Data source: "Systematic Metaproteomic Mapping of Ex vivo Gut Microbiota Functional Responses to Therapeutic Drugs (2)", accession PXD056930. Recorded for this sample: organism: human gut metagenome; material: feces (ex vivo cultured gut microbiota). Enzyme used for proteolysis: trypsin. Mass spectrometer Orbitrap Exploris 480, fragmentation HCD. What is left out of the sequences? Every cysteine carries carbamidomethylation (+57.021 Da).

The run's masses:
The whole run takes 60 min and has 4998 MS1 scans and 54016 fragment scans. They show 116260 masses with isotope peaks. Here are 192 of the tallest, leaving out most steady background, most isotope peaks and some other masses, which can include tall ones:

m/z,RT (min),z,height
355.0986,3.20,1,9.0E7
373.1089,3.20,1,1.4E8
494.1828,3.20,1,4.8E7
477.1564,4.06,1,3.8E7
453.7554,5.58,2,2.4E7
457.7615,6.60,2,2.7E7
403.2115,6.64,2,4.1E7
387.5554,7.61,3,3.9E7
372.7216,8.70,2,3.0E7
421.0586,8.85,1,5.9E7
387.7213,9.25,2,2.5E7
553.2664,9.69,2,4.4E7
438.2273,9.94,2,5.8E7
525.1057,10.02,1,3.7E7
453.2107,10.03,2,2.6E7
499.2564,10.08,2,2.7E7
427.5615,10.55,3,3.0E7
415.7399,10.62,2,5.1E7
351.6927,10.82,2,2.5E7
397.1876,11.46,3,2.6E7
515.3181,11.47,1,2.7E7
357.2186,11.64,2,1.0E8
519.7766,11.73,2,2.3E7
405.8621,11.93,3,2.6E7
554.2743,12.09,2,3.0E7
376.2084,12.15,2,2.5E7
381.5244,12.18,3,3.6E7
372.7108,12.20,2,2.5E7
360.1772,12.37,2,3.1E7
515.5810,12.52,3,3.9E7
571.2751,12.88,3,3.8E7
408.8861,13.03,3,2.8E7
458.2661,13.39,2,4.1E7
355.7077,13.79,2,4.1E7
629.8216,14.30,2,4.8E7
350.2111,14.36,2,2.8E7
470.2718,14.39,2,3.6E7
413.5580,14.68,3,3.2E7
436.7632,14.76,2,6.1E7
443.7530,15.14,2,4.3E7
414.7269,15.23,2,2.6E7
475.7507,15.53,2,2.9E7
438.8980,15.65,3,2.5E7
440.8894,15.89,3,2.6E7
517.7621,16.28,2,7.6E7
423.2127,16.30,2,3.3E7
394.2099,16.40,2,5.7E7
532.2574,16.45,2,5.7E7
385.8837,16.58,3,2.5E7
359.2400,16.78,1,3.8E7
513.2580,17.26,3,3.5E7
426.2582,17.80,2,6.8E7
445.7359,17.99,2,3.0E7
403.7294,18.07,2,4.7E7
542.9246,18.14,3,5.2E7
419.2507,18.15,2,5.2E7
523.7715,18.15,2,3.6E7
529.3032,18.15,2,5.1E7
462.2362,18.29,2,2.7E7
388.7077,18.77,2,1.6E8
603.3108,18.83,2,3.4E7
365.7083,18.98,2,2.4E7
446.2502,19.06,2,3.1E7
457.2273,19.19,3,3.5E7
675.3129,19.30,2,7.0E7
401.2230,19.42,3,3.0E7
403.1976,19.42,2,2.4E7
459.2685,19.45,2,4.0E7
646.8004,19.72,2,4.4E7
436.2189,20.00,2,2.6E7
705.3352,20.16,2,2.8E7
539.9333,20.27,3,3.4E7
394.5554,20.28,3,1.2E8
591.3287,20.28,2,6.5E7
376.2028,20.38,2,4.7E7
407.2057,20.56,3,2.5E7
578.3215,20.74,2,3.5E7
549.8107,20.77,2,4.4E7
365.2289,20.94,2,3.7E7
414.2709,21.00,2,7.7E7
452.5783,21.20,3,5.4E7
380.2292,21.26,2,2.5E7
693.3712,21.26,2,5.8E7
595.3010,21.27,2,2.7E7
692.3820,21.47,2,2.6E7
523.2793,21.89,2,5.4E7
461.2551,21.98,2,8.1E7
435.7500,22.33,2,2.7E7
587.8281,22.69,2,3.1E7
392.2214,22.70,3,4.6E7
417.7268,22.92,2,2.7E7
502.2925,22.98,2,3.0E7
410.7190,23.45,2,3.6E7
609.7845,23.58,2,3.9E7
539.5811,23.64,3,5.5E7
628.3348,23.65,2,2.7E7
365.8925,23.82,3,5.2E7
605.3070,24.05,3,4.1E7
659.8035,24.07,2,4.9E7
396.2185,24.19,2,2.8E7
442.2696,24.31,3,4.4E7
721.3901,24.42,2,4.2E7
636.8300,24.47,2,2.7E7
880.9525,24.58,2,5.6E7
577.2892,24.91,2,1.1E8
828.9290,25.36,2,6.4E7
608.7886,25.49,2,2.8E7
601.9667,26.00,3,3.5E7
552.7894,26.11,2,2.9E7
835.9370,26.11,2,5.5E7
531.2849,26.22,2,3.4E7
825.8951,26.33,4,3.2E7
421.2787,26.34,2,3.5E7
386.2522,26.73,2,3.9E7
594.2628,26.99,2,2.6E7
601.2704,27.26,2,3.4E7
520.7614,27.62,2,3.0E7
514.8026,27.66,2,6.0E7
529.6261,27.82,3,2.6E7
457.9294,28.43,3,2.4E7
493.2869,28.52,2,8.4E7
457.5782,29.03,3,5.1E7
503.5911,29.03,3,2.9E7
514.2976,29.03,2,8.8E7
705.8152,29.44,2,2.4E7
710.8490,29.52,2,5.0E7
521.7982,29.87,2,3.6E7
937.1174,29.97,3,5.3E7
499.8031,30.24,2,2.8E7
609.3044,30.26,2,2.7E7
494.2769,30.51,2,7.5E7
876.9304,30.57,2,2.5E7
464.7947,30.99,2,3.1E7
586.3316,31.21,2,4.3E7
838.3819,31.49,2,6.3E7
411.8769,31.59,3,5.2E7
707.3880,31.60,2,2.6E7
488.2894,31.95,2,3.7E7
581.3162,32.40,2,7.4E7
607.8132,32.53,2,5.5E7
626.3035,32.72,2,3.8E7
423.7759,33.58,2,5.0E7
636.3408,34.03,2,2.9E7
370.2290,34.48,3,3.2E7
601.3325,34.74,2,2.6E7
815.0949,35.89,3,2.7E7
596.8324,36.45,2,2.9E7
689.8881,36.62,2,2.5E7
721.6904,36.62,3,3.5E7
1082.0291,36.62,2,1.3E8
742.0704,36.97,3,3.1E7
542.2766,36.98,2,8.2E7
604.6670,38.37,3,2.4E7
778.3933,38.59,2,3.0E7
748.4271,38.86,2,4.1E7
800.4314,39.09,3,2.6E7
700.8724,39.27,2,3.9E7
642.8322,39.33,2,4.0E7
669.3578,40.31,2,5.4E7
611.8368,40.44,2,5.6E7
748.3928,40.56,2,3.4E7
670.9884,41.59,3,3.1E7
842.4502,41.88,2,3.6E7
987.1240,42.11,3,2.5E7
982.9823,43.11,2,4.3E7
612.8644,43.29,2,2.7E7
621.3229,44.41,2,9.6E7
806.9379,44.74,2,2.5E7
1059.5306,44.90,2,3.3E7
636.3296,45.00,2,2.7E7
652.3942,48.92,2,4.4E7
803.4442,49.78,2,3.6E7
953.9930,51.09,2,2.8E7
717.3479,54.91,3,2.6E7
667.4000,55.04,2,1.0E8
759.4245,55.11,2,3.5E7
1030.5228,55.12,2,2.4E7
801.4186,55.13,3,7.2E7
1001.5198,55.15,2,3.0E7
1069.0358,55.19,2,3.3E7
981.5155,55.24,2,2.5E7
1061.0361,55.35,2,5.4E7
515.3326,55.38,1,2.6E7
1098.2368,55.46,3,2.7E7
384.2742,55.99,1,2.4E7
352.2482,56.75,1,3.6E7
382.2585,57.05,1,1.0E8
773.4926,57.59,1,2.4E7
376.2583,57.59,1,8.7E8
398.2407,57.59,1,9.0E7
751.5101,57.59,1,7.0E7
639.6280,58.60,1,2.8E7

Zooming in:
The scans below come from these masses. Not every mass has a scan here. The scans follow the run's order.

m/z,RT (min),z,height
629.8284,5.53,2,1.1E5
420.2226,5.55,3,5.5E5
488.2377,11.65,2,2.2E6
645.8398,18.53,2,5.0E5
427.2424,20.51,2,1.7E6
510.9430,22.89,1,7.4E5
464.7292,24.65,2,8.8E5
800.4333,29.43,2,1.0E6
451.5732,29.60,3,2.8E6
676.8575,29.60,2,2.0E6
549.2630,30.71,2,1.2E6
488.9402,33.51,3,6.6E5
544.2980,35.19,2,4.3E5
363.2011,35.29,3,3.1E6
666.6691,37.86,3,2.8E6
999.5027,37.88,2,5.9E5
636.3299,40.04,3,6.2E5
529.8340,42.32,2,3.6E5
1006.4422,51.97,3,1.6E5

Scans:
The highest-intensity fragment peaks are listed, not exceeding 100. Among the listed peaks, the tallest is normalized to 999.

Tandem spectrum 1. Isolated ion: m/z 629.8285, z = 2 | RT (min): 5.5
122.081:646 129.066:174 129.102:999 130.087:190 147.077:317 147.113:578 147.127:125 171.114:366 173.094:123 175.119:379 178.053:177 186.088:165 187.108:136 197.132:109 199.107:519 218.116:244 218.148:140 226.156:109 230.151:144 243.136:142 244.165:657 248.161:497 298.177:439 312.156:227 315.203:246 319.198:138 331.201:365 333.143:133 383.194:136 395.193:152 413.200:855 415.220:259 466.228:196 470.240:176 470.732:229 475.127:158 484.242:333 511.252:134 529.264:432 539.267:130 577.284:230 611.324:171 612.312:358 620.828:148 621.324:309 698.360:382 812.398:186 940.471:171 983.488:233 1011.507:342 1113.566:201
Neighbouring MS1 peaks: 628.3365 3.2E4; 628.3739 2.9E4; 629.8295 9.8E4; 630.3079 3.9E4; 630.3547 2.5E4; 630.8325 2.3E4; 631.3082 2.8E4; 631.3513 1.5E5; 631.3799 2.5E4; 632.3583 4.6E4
Call: ANQRLDNQATK
Match confidence: near certain, 99%
Interpreted peaks: 147.113 y1; 248.161 y2; 319.198 y3; 186.088 b2; 470.240 b4; 698.360 b6; 812.398 b7; 940.471 b8; 470.732 b8^2+; 1011.507 b9; 129.102 y1-H2O; 130.087 y1-NH3; 230.151 y2-H2O; 620.828 p-H2O^2+; 621.324 p-NH3^2+

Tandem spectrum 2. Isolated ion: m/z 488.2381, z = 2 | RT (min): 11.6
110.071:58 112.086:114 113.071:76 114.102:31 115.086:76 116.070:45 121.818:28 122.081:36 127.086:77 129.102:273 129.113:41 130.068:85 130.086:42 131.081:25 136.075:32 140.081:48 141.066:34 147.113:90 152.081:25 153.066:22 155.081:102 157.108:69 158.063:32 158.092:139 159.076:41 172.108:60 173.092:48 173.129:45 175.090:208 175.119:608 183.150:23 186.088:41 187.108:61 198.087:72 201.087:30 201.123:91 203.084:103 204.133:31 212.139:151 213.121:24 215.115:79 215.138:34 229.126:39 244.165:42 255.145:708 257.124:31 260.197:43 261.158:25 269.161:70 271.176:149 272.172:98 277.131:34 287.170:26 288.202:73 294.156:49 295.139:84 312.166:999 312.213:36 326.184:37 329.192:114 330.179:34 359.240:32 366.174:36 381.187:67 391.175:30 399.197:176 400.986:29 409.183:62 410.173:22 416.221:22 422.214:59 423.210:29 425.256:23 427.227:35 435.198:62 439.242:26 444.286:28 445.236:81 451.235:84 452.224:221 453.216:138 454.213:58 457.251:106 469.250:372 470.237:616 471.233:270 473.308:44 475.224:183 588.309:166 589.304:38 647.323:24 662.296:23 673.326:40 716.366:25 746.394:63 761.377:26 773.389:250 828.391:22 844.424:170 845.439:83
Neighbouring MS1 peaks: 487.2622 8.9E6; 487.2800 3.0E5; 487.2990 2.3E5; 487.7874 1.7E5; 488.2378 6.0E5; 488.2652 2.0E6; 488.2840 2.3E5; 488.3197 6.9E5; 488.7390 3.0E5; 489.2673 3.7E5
Call: MAGQLGNER
Match confidence: near certain, 99%
Interpreted peaks: 175.119 y1; 475.224 y4; 588.309 y5; 716.366 y6; 773.389 y7; 844.424 y8; 203.084 b2; 157.108 y1-H2O; 158.092 y1-NH3; 175.090 a2; 112.086 R-NH3 immonium; 129.113 R immonium

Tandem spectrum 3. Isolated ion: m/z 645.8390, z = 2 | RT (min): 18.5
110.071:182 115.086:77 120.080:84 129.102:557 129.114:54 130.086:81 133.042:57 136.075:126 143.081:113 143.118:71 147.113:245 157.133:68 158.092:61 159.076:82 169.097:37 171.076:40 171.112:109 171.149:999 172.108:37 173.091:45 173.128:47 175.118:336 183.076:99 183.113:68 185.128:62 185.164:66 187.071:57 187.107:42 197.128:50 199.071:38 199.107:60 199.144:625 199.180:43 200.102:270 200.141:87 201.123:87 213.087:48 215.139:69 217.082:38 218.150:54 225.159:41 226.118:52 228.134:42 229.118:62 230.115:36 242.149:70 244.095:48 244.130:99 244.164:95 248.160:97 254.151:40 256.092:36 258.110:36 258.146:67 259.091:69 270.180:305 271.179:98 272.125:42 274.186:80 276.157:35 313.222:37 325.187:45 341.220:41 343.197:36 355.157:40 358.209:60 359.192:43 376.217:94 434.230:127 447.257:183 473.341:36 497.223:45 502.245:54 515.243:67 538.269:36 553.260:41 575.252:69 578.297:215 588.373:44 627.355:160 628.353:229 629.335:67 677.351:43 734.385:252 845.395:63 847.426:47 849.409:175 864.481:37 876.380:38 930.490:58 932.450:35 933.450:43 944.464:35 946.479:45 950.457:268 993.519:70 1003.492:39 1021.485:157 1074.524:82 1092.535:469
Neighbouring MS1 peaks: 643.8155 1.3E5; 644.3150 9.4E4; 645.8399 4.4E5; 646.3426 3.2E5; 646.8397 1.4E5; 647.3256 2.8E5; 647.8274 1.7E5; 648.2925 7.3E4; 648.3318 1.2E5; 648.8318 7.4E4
Call: VVAATDGVMAQTK
Match confidence: near certain, 99%
Interpreted peaks: 147.113 y1; 248.160 y2; 376.217 y3; 447.257 y4; 578.297 y5; 734.385 y7; 849.409 y8; 950.457 y9; 1021.485 y10; 1092.535 y11; 199.144 b2; 270.180 b3; 341.220 b4; 129.102 y1-H2O; 130.086 y1-NH3; 358.209 y3-H2O; 359.192 y3-NH3; 932.450 y9-H2O; 1003.492 y10-H2O; 502.245 y10-H2O^2+; 1074.524 y11-H2O; 171.149 a2; 313.222 a4; 115.086 int AA-CO; 143.081 int AA; 143.118 int VA-CO; 171.112 int VA; 172.108 int AQ-CO; 173.091 int AT; 199.071 int TD-H2O; 200.102 int AQ; 217.082 int TD; 226.118 int AAT-H2O; 230.115 int QT; 242.149 int VAA; 244.130 int AAT; 272.125 int DGV; 343.197 int VAAT

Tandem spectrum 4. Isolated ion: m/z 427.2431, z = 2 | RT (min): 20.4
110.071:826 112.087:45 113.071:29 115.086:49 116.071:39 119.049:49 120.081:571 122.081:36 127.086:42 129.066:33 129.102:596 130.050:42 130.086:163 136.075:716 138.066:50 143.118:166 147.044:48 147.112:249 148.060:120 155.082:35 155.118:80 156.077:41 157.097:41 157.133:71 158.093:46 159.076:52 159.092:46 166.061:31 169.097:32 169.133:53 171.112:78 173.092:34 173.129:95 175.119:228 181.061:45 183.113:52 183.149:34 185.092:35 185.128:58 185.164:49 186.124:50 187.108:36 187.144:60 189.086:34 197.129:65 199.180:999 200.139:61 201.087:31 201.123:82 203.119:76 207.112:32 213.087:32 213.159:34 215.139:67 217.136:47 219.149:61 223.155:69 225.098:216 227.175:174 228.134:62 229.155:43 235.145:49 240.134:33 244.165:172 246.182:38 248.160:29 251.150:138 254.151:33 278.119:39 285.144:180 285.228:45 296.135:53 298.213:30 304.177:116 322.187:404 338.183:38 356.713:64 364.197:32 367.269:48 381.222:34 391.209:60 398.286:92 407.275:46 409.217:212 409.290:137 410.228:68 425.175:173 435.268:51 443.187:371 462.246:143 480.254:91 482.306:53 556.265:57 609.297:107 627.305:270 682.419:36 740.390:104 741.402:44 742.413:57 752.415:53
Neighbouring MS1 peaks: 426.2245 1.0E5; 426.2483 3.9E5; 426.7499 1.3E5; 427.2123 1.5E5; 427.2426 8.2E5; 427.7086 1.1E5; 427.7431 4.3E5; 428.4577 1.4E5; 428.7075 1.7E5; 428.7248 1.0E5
Call: LIALHSAE
Match confidence: very likely, 95%
Interpreted peaks: 148.060 y1; 443.187 y4; 556.265 y5; 627.305 y6; 740.390 y7; 227.175 b2; 298.213 b3; 130.050 y1-H2O; 201.087 y2-H2O; 425.175 y4-H2O; 609.297 y6-H2O; 199.180 a2; 296.135 int HSA; 322.187 int ALH; 338.183 int LHS; 409.217 int ALHS; 435.268 int IALH; 110.071 H immonium

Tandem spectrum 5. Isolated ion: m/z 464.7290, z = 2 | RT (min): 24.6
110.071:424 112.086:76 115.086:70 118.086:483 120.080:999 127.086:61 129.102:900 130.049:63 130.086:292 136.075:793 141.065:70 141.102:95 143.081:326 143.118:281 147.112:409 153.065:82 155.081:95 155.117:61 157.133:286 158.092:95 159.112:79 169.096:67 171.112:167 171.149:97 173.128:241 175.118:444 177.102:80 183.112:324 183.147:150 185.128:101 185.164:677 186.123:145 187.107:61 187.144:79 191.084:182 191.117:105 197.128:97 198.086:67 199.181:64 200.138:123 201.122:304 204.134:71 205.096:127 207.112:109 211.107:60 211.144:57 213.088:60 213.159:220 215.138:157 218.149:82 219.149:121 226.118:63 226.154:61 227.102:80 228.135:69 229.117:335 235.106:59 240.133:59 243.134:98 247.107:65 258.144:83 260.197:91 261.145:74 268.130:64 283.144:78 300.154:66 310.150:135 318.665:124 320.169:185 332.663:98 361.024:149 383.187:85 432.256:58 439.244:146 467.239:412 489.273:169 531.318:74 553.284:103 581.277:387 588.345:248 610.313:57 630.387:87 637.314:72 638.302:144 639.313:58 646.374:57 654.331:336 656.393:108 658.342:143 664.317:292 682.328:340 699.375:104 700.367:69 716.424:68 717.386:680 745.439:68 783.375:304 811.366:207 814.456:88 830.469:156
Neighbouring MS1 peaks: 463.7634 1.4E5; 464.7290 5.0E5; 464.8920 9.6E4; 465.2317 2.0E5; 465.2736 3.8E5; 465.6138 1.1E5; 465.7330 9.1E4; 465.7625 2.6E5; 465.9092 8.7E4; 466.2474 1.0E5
Call: RYFNTEV
Match confidence: very likely, 95%
Interpreted peaks: 118.086 y1; 320.169 b2; 467.239 b3; 581.277 b4; 682.328 b5; 811.366 b6; 229.117 y2-H2O; 664.317 b5-H2O; 332.663 b5-H2O^2+; 439.244 a3; 553.284 a4; 654.331 a5; 783.375 a6; 112.086 R-NH3 immonium; 120.080 F immonium; 136.075 Y immonium

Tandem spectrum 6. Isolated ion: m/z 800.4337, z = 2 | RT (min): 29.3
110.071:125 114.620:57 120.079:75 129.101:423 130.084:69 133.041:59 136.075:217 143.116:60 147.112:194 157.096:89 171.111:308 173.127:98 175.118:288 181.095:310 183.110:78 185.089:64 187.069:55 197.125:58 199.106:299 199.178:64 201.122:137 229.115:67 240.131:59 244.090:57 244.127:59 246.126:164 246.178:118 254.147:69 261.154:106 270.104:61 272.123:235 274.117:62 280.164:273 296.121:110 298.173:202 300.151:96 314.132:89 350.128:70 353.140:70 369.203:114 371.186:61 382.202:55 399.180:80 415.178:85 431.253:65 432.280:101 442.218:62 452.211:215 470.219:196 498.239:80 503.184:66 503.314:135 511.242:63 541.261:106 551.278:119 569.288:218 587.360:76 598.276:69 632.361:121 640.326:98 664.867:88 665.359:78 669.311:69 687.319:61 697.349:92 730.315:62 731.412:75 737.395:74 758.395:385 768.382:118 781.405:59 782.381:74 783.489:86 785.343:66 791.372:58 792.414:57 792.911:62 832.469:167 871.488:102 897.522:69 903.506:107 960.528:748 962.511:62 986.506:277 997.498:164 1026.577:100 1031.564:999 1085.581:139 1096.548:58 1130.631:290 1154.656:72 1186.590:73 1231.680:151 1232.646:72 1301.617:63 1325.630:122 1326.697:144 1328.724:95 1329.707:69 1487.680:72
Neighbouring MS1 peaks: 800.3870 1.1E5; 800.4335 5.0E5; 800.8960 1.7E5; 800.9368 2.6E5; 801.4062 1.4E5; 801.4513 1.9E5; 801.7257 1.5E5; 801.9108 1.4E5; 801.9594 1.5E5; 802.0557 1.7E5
Call: VGDPTVAGATVEASVVK
Match confidence: near certain, 99%
Interpreted peaks: 147.112 y1; 246.178 y2; 432.280 y4; 503.314 y5; 632.361 y6; 832.469 y8; 903.506 y9; 960.528 y10; 1031.564 y11; 1130.631 y12; 1231.680 y13; 1328.724 y14; 664.867 y14^2+; 157.096 b2; 272.123 b3; 470.219 b5; 569.288 b6; 640.326 b7; 697.349 b8; 768.382 b9; 130.084 y1-NH3; 452.211 b5-H2O; 551.278 b6-H2O; 129.101 a2; 244.127 a3; 143.116 int VA-CO; 171.111 int VA; 173.127 int TV-CO; 181.095 int PT-H2O; 183.110 int TV-H2O; 199.106 int PT; 201.122 int TV; 229.115 int VE; 270.104 int GDP; 280.164 int PTV-H2O; 296.121 int DPT-H2O; 298.173 int PTV; 300.151 int VEA; 314.132 int DPT

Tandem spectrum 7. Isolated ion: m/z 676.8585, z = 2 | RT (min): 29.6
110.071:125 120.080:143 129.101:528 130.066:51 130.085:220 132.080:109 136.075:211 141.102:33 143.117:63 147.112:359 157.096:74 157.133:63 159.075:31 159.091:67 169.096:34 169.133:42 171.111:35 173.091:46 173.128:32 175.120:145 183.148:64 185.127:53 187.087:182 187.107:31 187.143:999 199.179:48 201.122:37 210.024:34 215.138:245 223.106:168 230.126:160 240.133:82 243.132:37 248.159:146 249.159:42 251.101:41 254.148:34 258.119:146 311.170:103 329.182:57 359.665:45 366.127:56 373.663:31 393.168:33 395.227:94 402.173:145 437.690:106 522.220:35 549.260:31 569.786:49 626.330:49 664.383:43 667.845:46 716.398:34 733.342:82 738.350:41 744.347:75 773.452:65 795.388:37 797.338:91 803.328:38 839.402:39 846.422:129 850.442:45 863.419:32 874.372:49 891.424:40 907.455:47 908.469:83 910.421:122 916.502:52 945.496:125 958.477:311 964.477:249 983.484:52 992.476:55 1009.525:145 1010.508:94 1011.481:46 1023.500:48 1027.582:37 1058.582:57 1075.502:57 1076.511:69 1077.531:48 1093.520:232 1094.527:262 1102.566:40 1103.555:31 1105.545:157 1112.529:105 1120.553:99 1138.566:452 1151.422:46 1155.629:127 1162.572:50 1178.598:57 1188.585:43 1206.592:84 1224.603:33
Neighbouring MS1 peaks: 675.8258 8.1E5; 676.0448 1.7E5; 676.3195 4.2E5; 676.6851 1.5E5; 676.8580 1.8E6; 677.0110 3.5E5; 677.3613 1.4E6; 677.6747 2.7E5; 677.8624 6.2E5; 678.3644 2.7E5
Call: TIETLREDFTK
Match confidence: near certain, 99%
Interpreted peaks: 147.112 y1; 248.159 y2; 395.227 y3; 795.388 y6; 908.469 y7; 1009.525 y8; 1138.566 y9; 569.786 y9^2+; 626.330 y10^2+; 215.138 b2; 958.477 b8; 1105.545 b9; 1206.592 b10; 129.101 y1-H2O; 130.085 y1-NH3; 1120.553 y9-H2O; 1188.585 b10-H2O; 187.143 a2; 1178.598 a10; 667.845 p-H2O^2+; 120.080 F immonium

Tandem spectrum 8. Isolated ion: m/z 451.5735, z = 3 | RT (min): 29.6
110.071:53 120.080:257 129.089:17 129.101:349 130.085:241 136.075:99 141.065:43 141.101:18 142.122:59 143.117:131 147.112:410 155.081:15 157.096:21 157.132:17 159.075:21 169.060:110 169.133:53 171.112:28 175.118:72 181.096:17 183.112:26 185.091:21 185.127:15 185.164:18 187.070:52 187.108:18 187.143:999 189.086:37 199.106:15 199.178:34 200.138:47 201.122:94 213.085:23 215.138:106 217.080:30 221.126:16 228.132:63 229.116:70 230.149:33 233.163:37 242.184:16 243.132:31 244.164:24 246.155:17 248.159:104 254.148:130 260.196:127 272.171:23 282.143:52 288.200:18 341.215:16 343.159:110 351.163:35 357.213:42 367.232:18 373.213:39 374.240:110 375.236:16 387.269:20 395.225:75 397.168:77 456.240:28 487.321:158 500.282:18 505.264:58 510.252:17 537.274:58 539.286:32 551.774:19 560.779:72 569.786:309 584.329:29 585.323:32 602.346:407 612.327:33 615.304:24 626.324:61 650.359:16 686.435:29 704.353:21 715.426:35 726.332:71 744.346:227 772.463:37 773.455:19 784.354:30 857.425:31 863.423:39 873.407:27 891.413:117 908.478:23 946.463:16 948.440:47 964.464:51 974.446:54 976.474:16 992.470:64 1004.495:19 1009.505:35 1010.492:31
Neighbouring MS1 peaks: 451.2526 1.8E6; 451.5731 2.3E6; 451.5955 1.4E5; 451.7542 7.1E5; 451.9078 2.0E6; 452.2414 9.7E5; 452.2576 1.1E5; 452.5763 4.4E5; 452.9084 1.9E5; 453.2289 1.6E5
The same neutral mass as scan 7, at another charge and at about the same time. Recurring here: that scan's b2, y1, y2, y3, y7, y9^2+ and y10^2+.
Call: TIETLREDFTK
Match confidence: near certain, 99%
Interpreted peaks: 147.112 y1; 248.159 y2; 395.225 y3; 510.252 y4; 908.478 y7; 505.264 y8^2+; 569.786 y9^2+; 626.324 y10^2+; 215.138 b2; 129.101 y1-H2O; 130.085 y1-NH3; 230.149 y2-H2O; 560.779 y9-H2O^2+; 187.143 a2; 500.282 int ETLR; 120.080 F immonium

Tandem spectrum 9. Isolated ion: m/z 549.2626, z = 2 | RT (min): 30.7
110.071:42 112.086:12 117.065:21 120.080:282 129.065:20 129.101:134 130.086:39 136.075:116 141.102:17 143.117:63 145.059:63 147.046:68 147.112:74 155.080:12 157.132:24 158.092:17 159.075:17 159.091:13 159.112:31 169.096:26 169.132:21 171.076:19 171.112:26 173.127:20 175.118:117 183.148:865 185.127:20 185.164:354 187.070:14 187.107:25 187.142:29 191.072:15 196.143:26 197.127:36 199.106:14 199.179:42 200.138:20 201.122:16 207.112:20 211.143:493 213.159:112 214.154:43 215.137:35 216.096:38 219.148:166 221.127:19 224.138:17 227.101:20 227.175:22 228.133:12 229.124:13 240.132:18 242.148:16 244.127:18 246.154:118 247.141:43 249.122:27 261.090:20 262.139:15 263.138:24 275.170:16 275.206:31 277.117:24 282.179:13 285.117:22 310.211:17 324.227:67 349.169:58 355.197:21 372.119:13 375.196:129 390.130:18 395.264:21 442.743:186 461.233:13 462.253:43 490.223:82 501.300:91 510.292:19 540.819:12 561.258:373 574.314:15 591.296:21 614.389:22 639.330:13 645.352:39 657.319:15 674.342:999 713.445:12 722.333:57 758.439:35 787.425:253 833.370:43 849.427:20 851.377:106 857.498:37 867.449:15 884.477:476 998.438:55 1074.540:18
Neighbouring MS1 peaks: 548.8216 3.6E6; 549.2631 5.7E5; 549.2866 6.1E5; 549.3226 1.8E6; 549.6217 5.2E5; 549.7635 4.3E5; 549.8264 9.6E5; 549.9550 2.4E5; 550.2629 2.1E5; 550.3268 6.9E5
Call: VFEMELSDK
Match confidence: very likely, 90%
Interpreted peaks: 147.112 y1; 262.139 y2; 349.169 y3; 462.253 y4; 591.296 y5; 722.333 y6; 851.377 y7; 998.438 y8; 247.141 b2; 129.101 y1-H2O; 130.086 y1-NH3; 244.127 y2-H2O; 833.370 y7-H2O; 219.148 a2; 120.080 F immonium

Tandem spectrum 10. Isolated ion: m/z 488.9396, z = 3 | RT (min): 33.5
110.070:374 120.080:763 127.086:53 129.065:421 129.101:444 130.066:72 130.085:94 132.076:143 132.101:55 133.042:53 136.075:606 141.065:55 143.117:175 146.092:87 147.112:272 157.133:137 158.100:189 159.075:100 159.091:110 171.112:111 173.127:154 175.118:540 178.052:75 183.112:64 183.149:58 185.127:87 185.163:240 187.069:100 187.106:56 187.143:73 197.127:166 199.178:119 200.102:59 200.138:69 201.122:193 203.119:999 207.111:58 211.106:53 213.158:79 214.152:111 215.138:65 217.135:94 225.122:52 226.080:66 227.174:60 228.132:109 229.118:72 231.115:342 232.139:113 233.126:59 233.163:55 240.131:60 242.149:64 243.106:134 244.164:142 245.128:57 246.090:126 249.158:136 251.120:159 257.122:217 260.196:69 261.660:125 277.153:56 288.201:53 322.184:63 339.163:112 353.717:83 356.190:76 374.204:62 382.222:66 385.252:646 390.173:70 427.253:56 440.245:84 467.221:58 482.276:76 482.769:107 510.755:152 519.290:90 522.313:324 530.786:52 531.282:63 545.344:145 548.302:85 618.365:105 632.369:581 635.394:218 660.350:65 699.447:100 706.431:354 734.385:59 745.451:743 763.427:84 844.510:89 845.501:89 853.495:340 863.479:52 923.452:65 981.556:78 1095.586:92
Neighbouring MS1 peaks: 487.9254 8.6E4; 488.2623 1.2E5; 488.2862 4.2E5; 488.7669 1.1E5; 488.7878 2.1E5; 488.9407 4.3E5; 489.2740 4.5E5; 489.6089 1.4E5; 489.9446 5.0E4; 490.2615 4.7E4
Call: GAQLNQFALHPLR
Match confidence: near certain, 99%
Interpreted peaks: 175.118 y1; 288.201 y2; 385.252 y3; 522.313 y4; 261.660 y4^2+; 635.394 y5; 706.431 y6; 353.717 y6^2+; 853.495 y7; 427.253 y7^2+; 981.556 y8; 548.302 y9^2+; 129.065 b2; 257.122 b3; 618.365 y5-NH3; 482.769 y8-NH3^2+; 467.221 b5-NH3; 322.184 int ALH; 356.190 int QLN; 390.173 int NQF; 110.070 H immonium; 120.080 F immonium

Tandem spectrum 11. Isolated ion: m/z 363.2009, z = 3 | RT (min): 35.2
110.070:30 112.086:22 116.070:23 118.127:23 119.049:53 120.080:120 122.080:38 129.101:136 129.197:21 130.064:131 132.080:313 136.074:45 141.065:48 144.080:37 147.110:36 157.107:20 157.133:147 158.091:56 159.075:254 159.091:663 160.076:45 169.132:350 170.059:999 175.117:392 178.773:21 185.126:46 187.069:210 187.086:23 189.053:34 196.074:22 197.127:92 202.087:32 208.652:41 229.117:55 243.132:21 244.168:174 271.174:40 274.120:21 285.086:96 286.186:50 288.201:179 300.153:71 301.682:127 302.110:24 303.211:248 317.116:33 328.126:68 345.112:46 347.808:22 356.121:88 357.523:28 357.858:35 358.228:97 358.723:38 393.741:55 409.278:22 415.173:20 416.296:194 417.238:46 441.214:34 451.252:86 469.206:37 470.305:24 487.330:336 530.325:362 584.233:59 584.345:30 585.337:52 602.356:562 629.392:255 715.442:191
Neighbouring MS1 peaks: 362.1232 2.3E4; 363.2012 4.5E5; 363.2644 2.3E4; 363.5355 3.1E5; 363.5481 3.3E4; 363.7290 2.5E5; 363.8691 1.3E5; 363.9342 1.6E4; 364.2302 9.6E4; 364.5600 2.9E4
Call: WDALDALKR
Match confidence: near certain, 99%
Interpreted peaks: 175.117 y1; 303.211 y2; 416.296 y3; 208.652 y3^2+; 487.330 y4; 244.168 y4^2+; 602.356 y5; 301.682 y5^2+; 715.442 y6; 358.228 y6^2+; 393.741 y7^2+; 451.252 y8^2+; 302.110 b2; 157.107 y1-H2O; 158.091 y1-NH3; 286.186 y2-NH3; 470.305 y4-NH3; 584.345 y5-H2O; 585.337 y5-NH3; 274.120 a2; 357.523 p-NH3^3+; 157.133 int AL-CO; 159.075 int DA-CO; 185.126 int AL; 187.069 int DA; 229.117 int LD; 300.153 int DAL; 112.086 R-NH3 immonium; 159.091 W immonium; 357.858 p-NH3^3+ isotope

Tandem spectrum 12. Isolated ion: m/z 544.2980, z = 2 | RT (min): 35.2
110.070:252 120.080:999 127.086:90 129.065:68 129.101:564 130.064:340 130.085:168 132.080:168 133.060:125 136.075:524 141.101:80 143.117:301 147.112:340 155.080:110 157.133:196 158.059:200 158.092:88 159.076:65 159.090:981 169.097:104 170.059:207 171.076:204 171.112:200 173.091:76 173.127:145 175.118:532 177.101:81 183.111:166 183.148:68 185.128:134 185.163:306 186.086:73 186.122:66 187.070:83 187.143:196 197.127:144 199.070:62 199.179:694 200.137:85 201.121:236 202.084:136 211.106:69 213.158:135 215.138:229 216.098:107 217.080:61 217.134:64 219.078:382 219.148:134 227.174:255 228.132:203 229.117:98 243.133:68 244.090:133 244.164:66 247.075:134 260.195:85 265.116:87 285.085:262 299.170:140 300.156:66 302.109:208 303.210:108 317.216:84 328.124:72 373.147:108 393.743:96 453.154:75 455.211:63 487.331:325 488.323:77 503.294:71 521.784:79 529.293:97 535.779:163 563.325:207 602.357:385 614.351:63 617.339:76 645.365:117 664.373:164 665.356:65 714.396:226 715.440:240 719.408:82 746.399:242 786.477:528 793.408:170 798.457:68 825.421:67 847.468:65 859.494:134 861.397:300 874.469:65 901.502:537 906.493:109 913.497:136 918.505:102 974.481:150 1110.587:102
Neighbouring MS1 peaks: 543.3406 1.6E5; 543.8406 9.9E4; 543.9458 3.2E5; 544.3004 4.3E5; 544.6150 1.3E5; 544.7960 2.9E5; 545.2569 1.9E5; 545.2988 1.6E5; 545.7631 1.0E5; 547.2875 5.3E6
The same neutral mass as scan 11, at another charge and at about the same time. Shared peaks include scan 11's b2, y1, y2, y4, y5, y6 and y7^2+.
Call: WDALDALKR
Match confidence: near certain, 99%
Interpreted peaks: 175.118 y1; 303.210 y2; 487.331 y4; 602.357 y5; 715.440 y6; 786.477 y7; 393.743 y7^2+; 901.502 y8; 302.109 b2; 373.147 b3; 158.092 y1-NH3; 535.779 p-NH3^2+; 159.090 W immonium
Probable second peptide in the scan: LNEYGFLETPYRK/3 at m/z 543.95, with 147.112 y1; 228.132 b2; 563.325 y4; 664.373 y5; 793.408 y6; 906.493 y7; 1110.587 y9

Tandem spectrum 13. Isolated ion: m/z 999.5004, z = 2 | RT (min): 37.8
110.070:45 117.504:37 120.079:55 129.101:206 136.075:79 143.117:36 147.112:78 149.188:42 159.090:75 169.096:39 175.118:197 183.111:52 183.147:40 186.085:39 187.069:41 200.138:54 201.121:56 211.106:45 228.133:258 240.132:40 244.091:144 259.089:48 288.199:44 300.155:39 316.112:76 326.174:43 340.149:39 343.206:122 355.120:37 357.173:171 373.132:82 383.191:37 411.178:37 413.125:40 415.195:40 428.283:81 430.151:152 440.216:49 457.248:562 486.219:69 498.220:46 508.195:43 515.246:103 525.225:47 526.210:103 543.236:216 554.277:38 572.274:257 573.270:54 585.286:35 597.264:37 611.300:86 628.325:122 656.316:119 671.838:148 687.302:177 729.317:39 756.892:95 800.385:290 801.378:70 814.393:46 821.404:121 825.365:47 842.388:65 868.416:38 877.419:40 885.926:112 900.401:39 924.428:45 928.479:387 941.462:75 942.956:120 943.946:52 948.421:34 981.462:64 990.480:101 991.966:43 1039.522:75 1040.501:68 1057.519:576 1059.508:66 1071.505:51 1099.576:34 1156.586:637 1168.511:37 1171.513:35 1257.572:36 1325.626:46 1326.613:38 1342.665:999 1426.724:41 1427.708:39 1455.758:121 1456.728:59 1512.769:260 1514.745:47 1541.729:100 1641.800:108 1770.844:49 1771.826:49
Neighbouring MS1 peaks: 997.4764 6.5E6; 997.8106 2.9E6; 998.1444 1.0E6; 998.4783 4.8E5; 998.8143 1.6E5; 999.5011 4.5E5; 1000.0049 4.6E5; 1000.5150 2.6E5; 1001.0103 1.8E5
Call: INEEGIWVEKLDDNPAR
Match confidence: near certain, 99%
Interpreted peaks: 175.118 y1; 343.206 y3; 457.248 y4; 572.274 y5; 687.302 y6; 800.385 y7; 928.479 y8; 1057.519 y9; 1156.586 y10; 1342.665 y11; 671.838 y11^2+; 1455.758 y12; 1512.769 y13; 756.892 y13^2+; 1641.800 y14; 821.404 y14^2+; 1770.844 y15; 885.926 y15^2+; 942.956 y16^2+; 228.133 b2; 357.173 b3; 486.219 b4; 543.236 b5; 656.316 b6; 842.388 b7; 941.462 b8; 1426.724 b12; 1541.729 b13; 326.174 y3-NH3; 440.216 y4-NH3; 1039.522 y9-H2O; 1040.501 y9-NH3; 1325.626 y11-NH3; 877.419 y15-NH3^2+; 211.106 b2-NH3; 340.149 b3-NH3; 525.225 b5-H2O; 526.210 b5-NH3; 825.365 b7-NH3; 924.428 b8-NH3; 868.416 b15-NH3^2+; 200.138 a2; 515.246 a5; 628.325 a6; 990.480 p-H2O^2+; 169.096 int PA; 187.069 int EG; 244.091 int NE; 259.089 int EE; 300.155 int EGI; 316.112 int EEG; 355.120 int NEE-H2O; 373.132 int NEE; 415.195 int WVE; 430.151 int NEEG; 159.090 W immonium

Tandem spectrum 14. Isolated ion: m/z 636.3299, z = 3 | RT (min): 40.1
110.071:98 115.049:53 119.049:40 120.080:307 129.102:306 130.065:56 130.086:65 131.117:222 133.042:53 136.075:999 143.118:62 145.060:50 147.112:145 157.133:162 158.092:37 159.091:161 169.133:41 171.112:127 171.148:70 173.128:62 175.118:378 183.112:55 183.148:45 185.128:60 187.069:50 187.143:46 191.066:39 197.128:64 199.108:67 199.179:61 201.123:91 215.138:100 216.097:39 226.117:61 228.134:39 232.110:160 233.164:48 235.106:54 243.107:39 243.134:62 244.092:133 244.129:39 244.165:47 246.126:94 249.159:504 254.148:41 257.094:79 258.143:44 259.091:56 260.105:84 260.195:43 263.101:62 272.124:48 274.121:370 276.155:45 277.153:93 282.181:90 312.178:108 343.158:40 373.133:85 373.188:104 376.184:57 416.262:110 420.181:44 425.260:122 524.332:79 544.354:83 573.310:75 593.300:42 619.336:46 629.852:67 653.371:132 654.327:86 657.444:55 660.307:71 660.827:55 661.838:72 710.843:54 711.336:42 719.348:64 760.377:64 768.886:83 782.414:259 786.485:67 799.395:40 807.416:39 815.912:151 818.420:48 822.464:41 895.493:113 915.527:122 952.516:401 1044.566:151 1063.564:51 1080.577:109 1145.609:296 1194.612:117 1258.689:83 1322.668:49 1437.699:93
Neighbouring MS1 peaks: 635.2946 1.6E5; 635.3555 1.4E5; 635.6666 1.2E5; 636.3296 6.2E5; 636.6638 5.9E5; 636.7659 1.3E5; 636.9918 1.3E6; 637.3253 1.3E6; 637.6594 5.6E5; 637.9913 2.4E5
Call: YLGGEELTEEEIKGALR
Match confidence: near certain, 99%
Interpreted peaks: 175.118 y1; 416.262 y4; 544.354 y5; 657.444 y6; 786.485 y7; 915.527 y8; 1044.566 y9; 1145.609 y10; 573.310 y10^2+; 1258.689 y11; 629.852 y11^2+; 815.912 y15^2+; 277.153 b2; 158.092 y1-NH3; 807.416 y15-NH3^2+; 373.188 b4-H2O; 249.159 a2; 228.134 int LGG; 244.092 int GGE; 373.133 int GGEE; 136.075 Y immonium

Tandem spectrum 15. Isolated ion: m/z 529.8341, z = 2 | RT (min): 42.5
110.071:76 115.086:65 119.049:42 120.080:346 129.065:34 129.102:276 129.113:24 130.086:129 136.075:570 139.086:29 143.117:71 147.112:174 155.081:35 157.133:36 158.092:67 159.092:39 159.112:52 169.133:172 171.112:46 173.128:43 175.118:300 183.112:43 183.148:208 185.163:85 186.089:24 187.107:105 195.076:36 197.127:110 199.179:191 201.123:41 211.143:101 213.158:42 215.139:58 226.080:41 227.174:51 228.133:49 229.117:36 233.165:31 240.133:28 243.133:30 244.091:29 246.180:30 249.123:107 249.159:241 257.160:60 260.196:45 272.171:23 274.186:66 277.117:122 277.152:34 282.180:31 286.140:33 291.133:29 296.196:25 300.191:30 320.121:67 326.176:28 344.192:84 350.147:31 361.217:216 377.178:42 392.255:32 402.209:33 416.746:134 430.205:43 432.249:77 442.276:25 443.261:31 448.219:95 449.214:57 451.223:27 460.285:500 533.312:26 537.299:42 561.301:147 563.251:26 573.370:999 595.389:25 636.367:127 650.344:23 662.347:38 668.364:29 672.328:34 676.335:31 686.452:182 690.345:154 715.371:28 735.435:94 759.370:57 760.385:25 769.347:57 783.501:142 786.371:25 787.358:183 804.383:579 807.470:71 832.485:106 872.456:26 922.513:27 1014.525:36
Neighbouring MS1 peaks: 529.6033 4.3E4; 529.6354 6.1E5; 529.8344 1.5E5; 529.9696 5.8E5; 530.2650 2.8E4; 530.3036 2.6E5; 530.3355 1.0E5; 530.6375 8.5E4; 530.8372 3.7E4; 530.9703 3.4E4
Call: LLPVVNYLK
Match confidence: very likely, 90%
Interpreted peaks: 147.112 y1; 260.196 y2; 537.299 y4; 636.367 y5; 735.435 y6; 832.485 y7; 416.746 y7^2+; 227.174 b2; 129.102 y1-H2O; 130.086 y1-NH3; 199.179 a2; 136.075 Y immonium

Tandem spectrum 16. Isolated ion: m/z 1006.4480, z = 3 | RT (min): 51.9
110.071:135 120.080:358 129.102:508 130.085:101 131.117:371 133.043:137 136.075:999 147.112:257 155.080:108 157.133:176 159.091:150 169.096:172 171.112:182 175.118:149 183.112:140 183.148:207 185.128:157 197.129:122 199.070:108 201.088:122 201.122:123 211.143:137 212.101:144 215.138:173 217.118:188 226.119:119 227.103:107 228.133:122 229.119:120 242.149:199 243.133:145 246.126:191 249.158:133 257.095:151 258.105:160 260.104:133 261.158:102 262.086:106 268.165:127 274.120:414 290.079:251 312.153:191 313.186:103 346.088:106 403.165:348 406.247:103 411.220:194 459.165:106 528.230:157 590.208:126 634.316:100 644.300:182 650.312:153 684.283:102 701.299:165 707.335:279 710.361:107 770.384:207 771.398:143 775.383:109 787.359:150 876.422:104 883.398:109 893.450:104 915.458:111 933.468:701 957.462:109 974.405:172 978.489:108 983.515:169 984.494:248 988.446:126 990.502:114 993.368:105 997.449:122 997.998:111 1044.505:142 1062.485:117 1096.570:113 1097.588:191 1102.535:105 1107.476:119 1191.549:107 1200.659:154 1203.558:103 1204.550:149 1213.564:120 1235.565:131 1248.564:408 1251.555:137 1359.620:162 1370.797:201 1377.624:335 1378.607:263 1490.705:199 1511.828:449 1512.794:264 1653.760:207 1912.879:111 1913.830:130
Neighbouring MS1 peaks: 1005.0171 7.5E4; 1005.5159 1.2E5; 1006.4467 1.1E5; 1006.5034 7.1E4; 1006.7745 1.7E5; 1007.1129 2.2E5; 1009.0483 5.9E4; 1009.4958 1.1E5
Call: ICELDDDLMMQYLEGEEPSVEDMKK
Match confidence: near certain, 99%
Interpreted peaks: 147.112 y1; 406.247 y3; 650.312 y5; 933.468 y8; 1191.549 y10; 1248.564 y11; 1377.624 y12; 1490.705 y13; 1653.760 y14; 1912.879 y16; 1251.555 y21^2+; 274.120 b2; 403.165 b3; 974.405 b8; 129.102 y1-H2O; 130.085 y1-NH3; 915.458 y8-H2O; 1044.505 y9-H2O; 1359.620 y12-H2O; 246.126 a2; 346.088 int DDD; 528.230 int PSVED; 133.043 C(cam) immonium; 136.075 Y immonium

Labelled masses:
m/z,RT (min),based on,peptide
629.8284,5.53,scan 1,ANQRLDNQATK
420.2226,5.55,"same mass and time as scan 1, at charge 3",ANQRLDNQATK
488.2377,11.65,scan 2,MAGQLGNER
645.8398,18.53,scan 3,VVAATDGVMAQTK
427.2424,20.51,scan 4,LIALHSAE
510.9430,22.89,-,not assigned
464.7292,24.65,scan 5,RYFNTEV
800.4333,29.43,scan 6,VGDPTVAGATVEASVVK
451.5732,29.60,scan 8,TIETLREDFTK
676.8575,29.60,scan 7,TIETLREDFTK
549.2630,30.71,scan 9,VFEMELSDK
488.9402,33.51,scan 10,GAQLNQFALHPLR
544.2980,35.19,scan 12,WDALDALKR
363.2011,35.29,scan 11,WDALDALKR
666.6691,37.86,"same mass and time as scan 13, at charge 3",INEEGIWVEKLDDNPAR
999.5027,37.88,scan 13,INEEGIWVEKLDDNPAR
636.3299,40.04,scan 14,YLGGEELTEEEIKGALR
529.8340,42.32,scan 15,LLPVVNYLK
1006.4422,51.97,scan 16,ICELDDDLMMQYLEGEEPSVEDMKK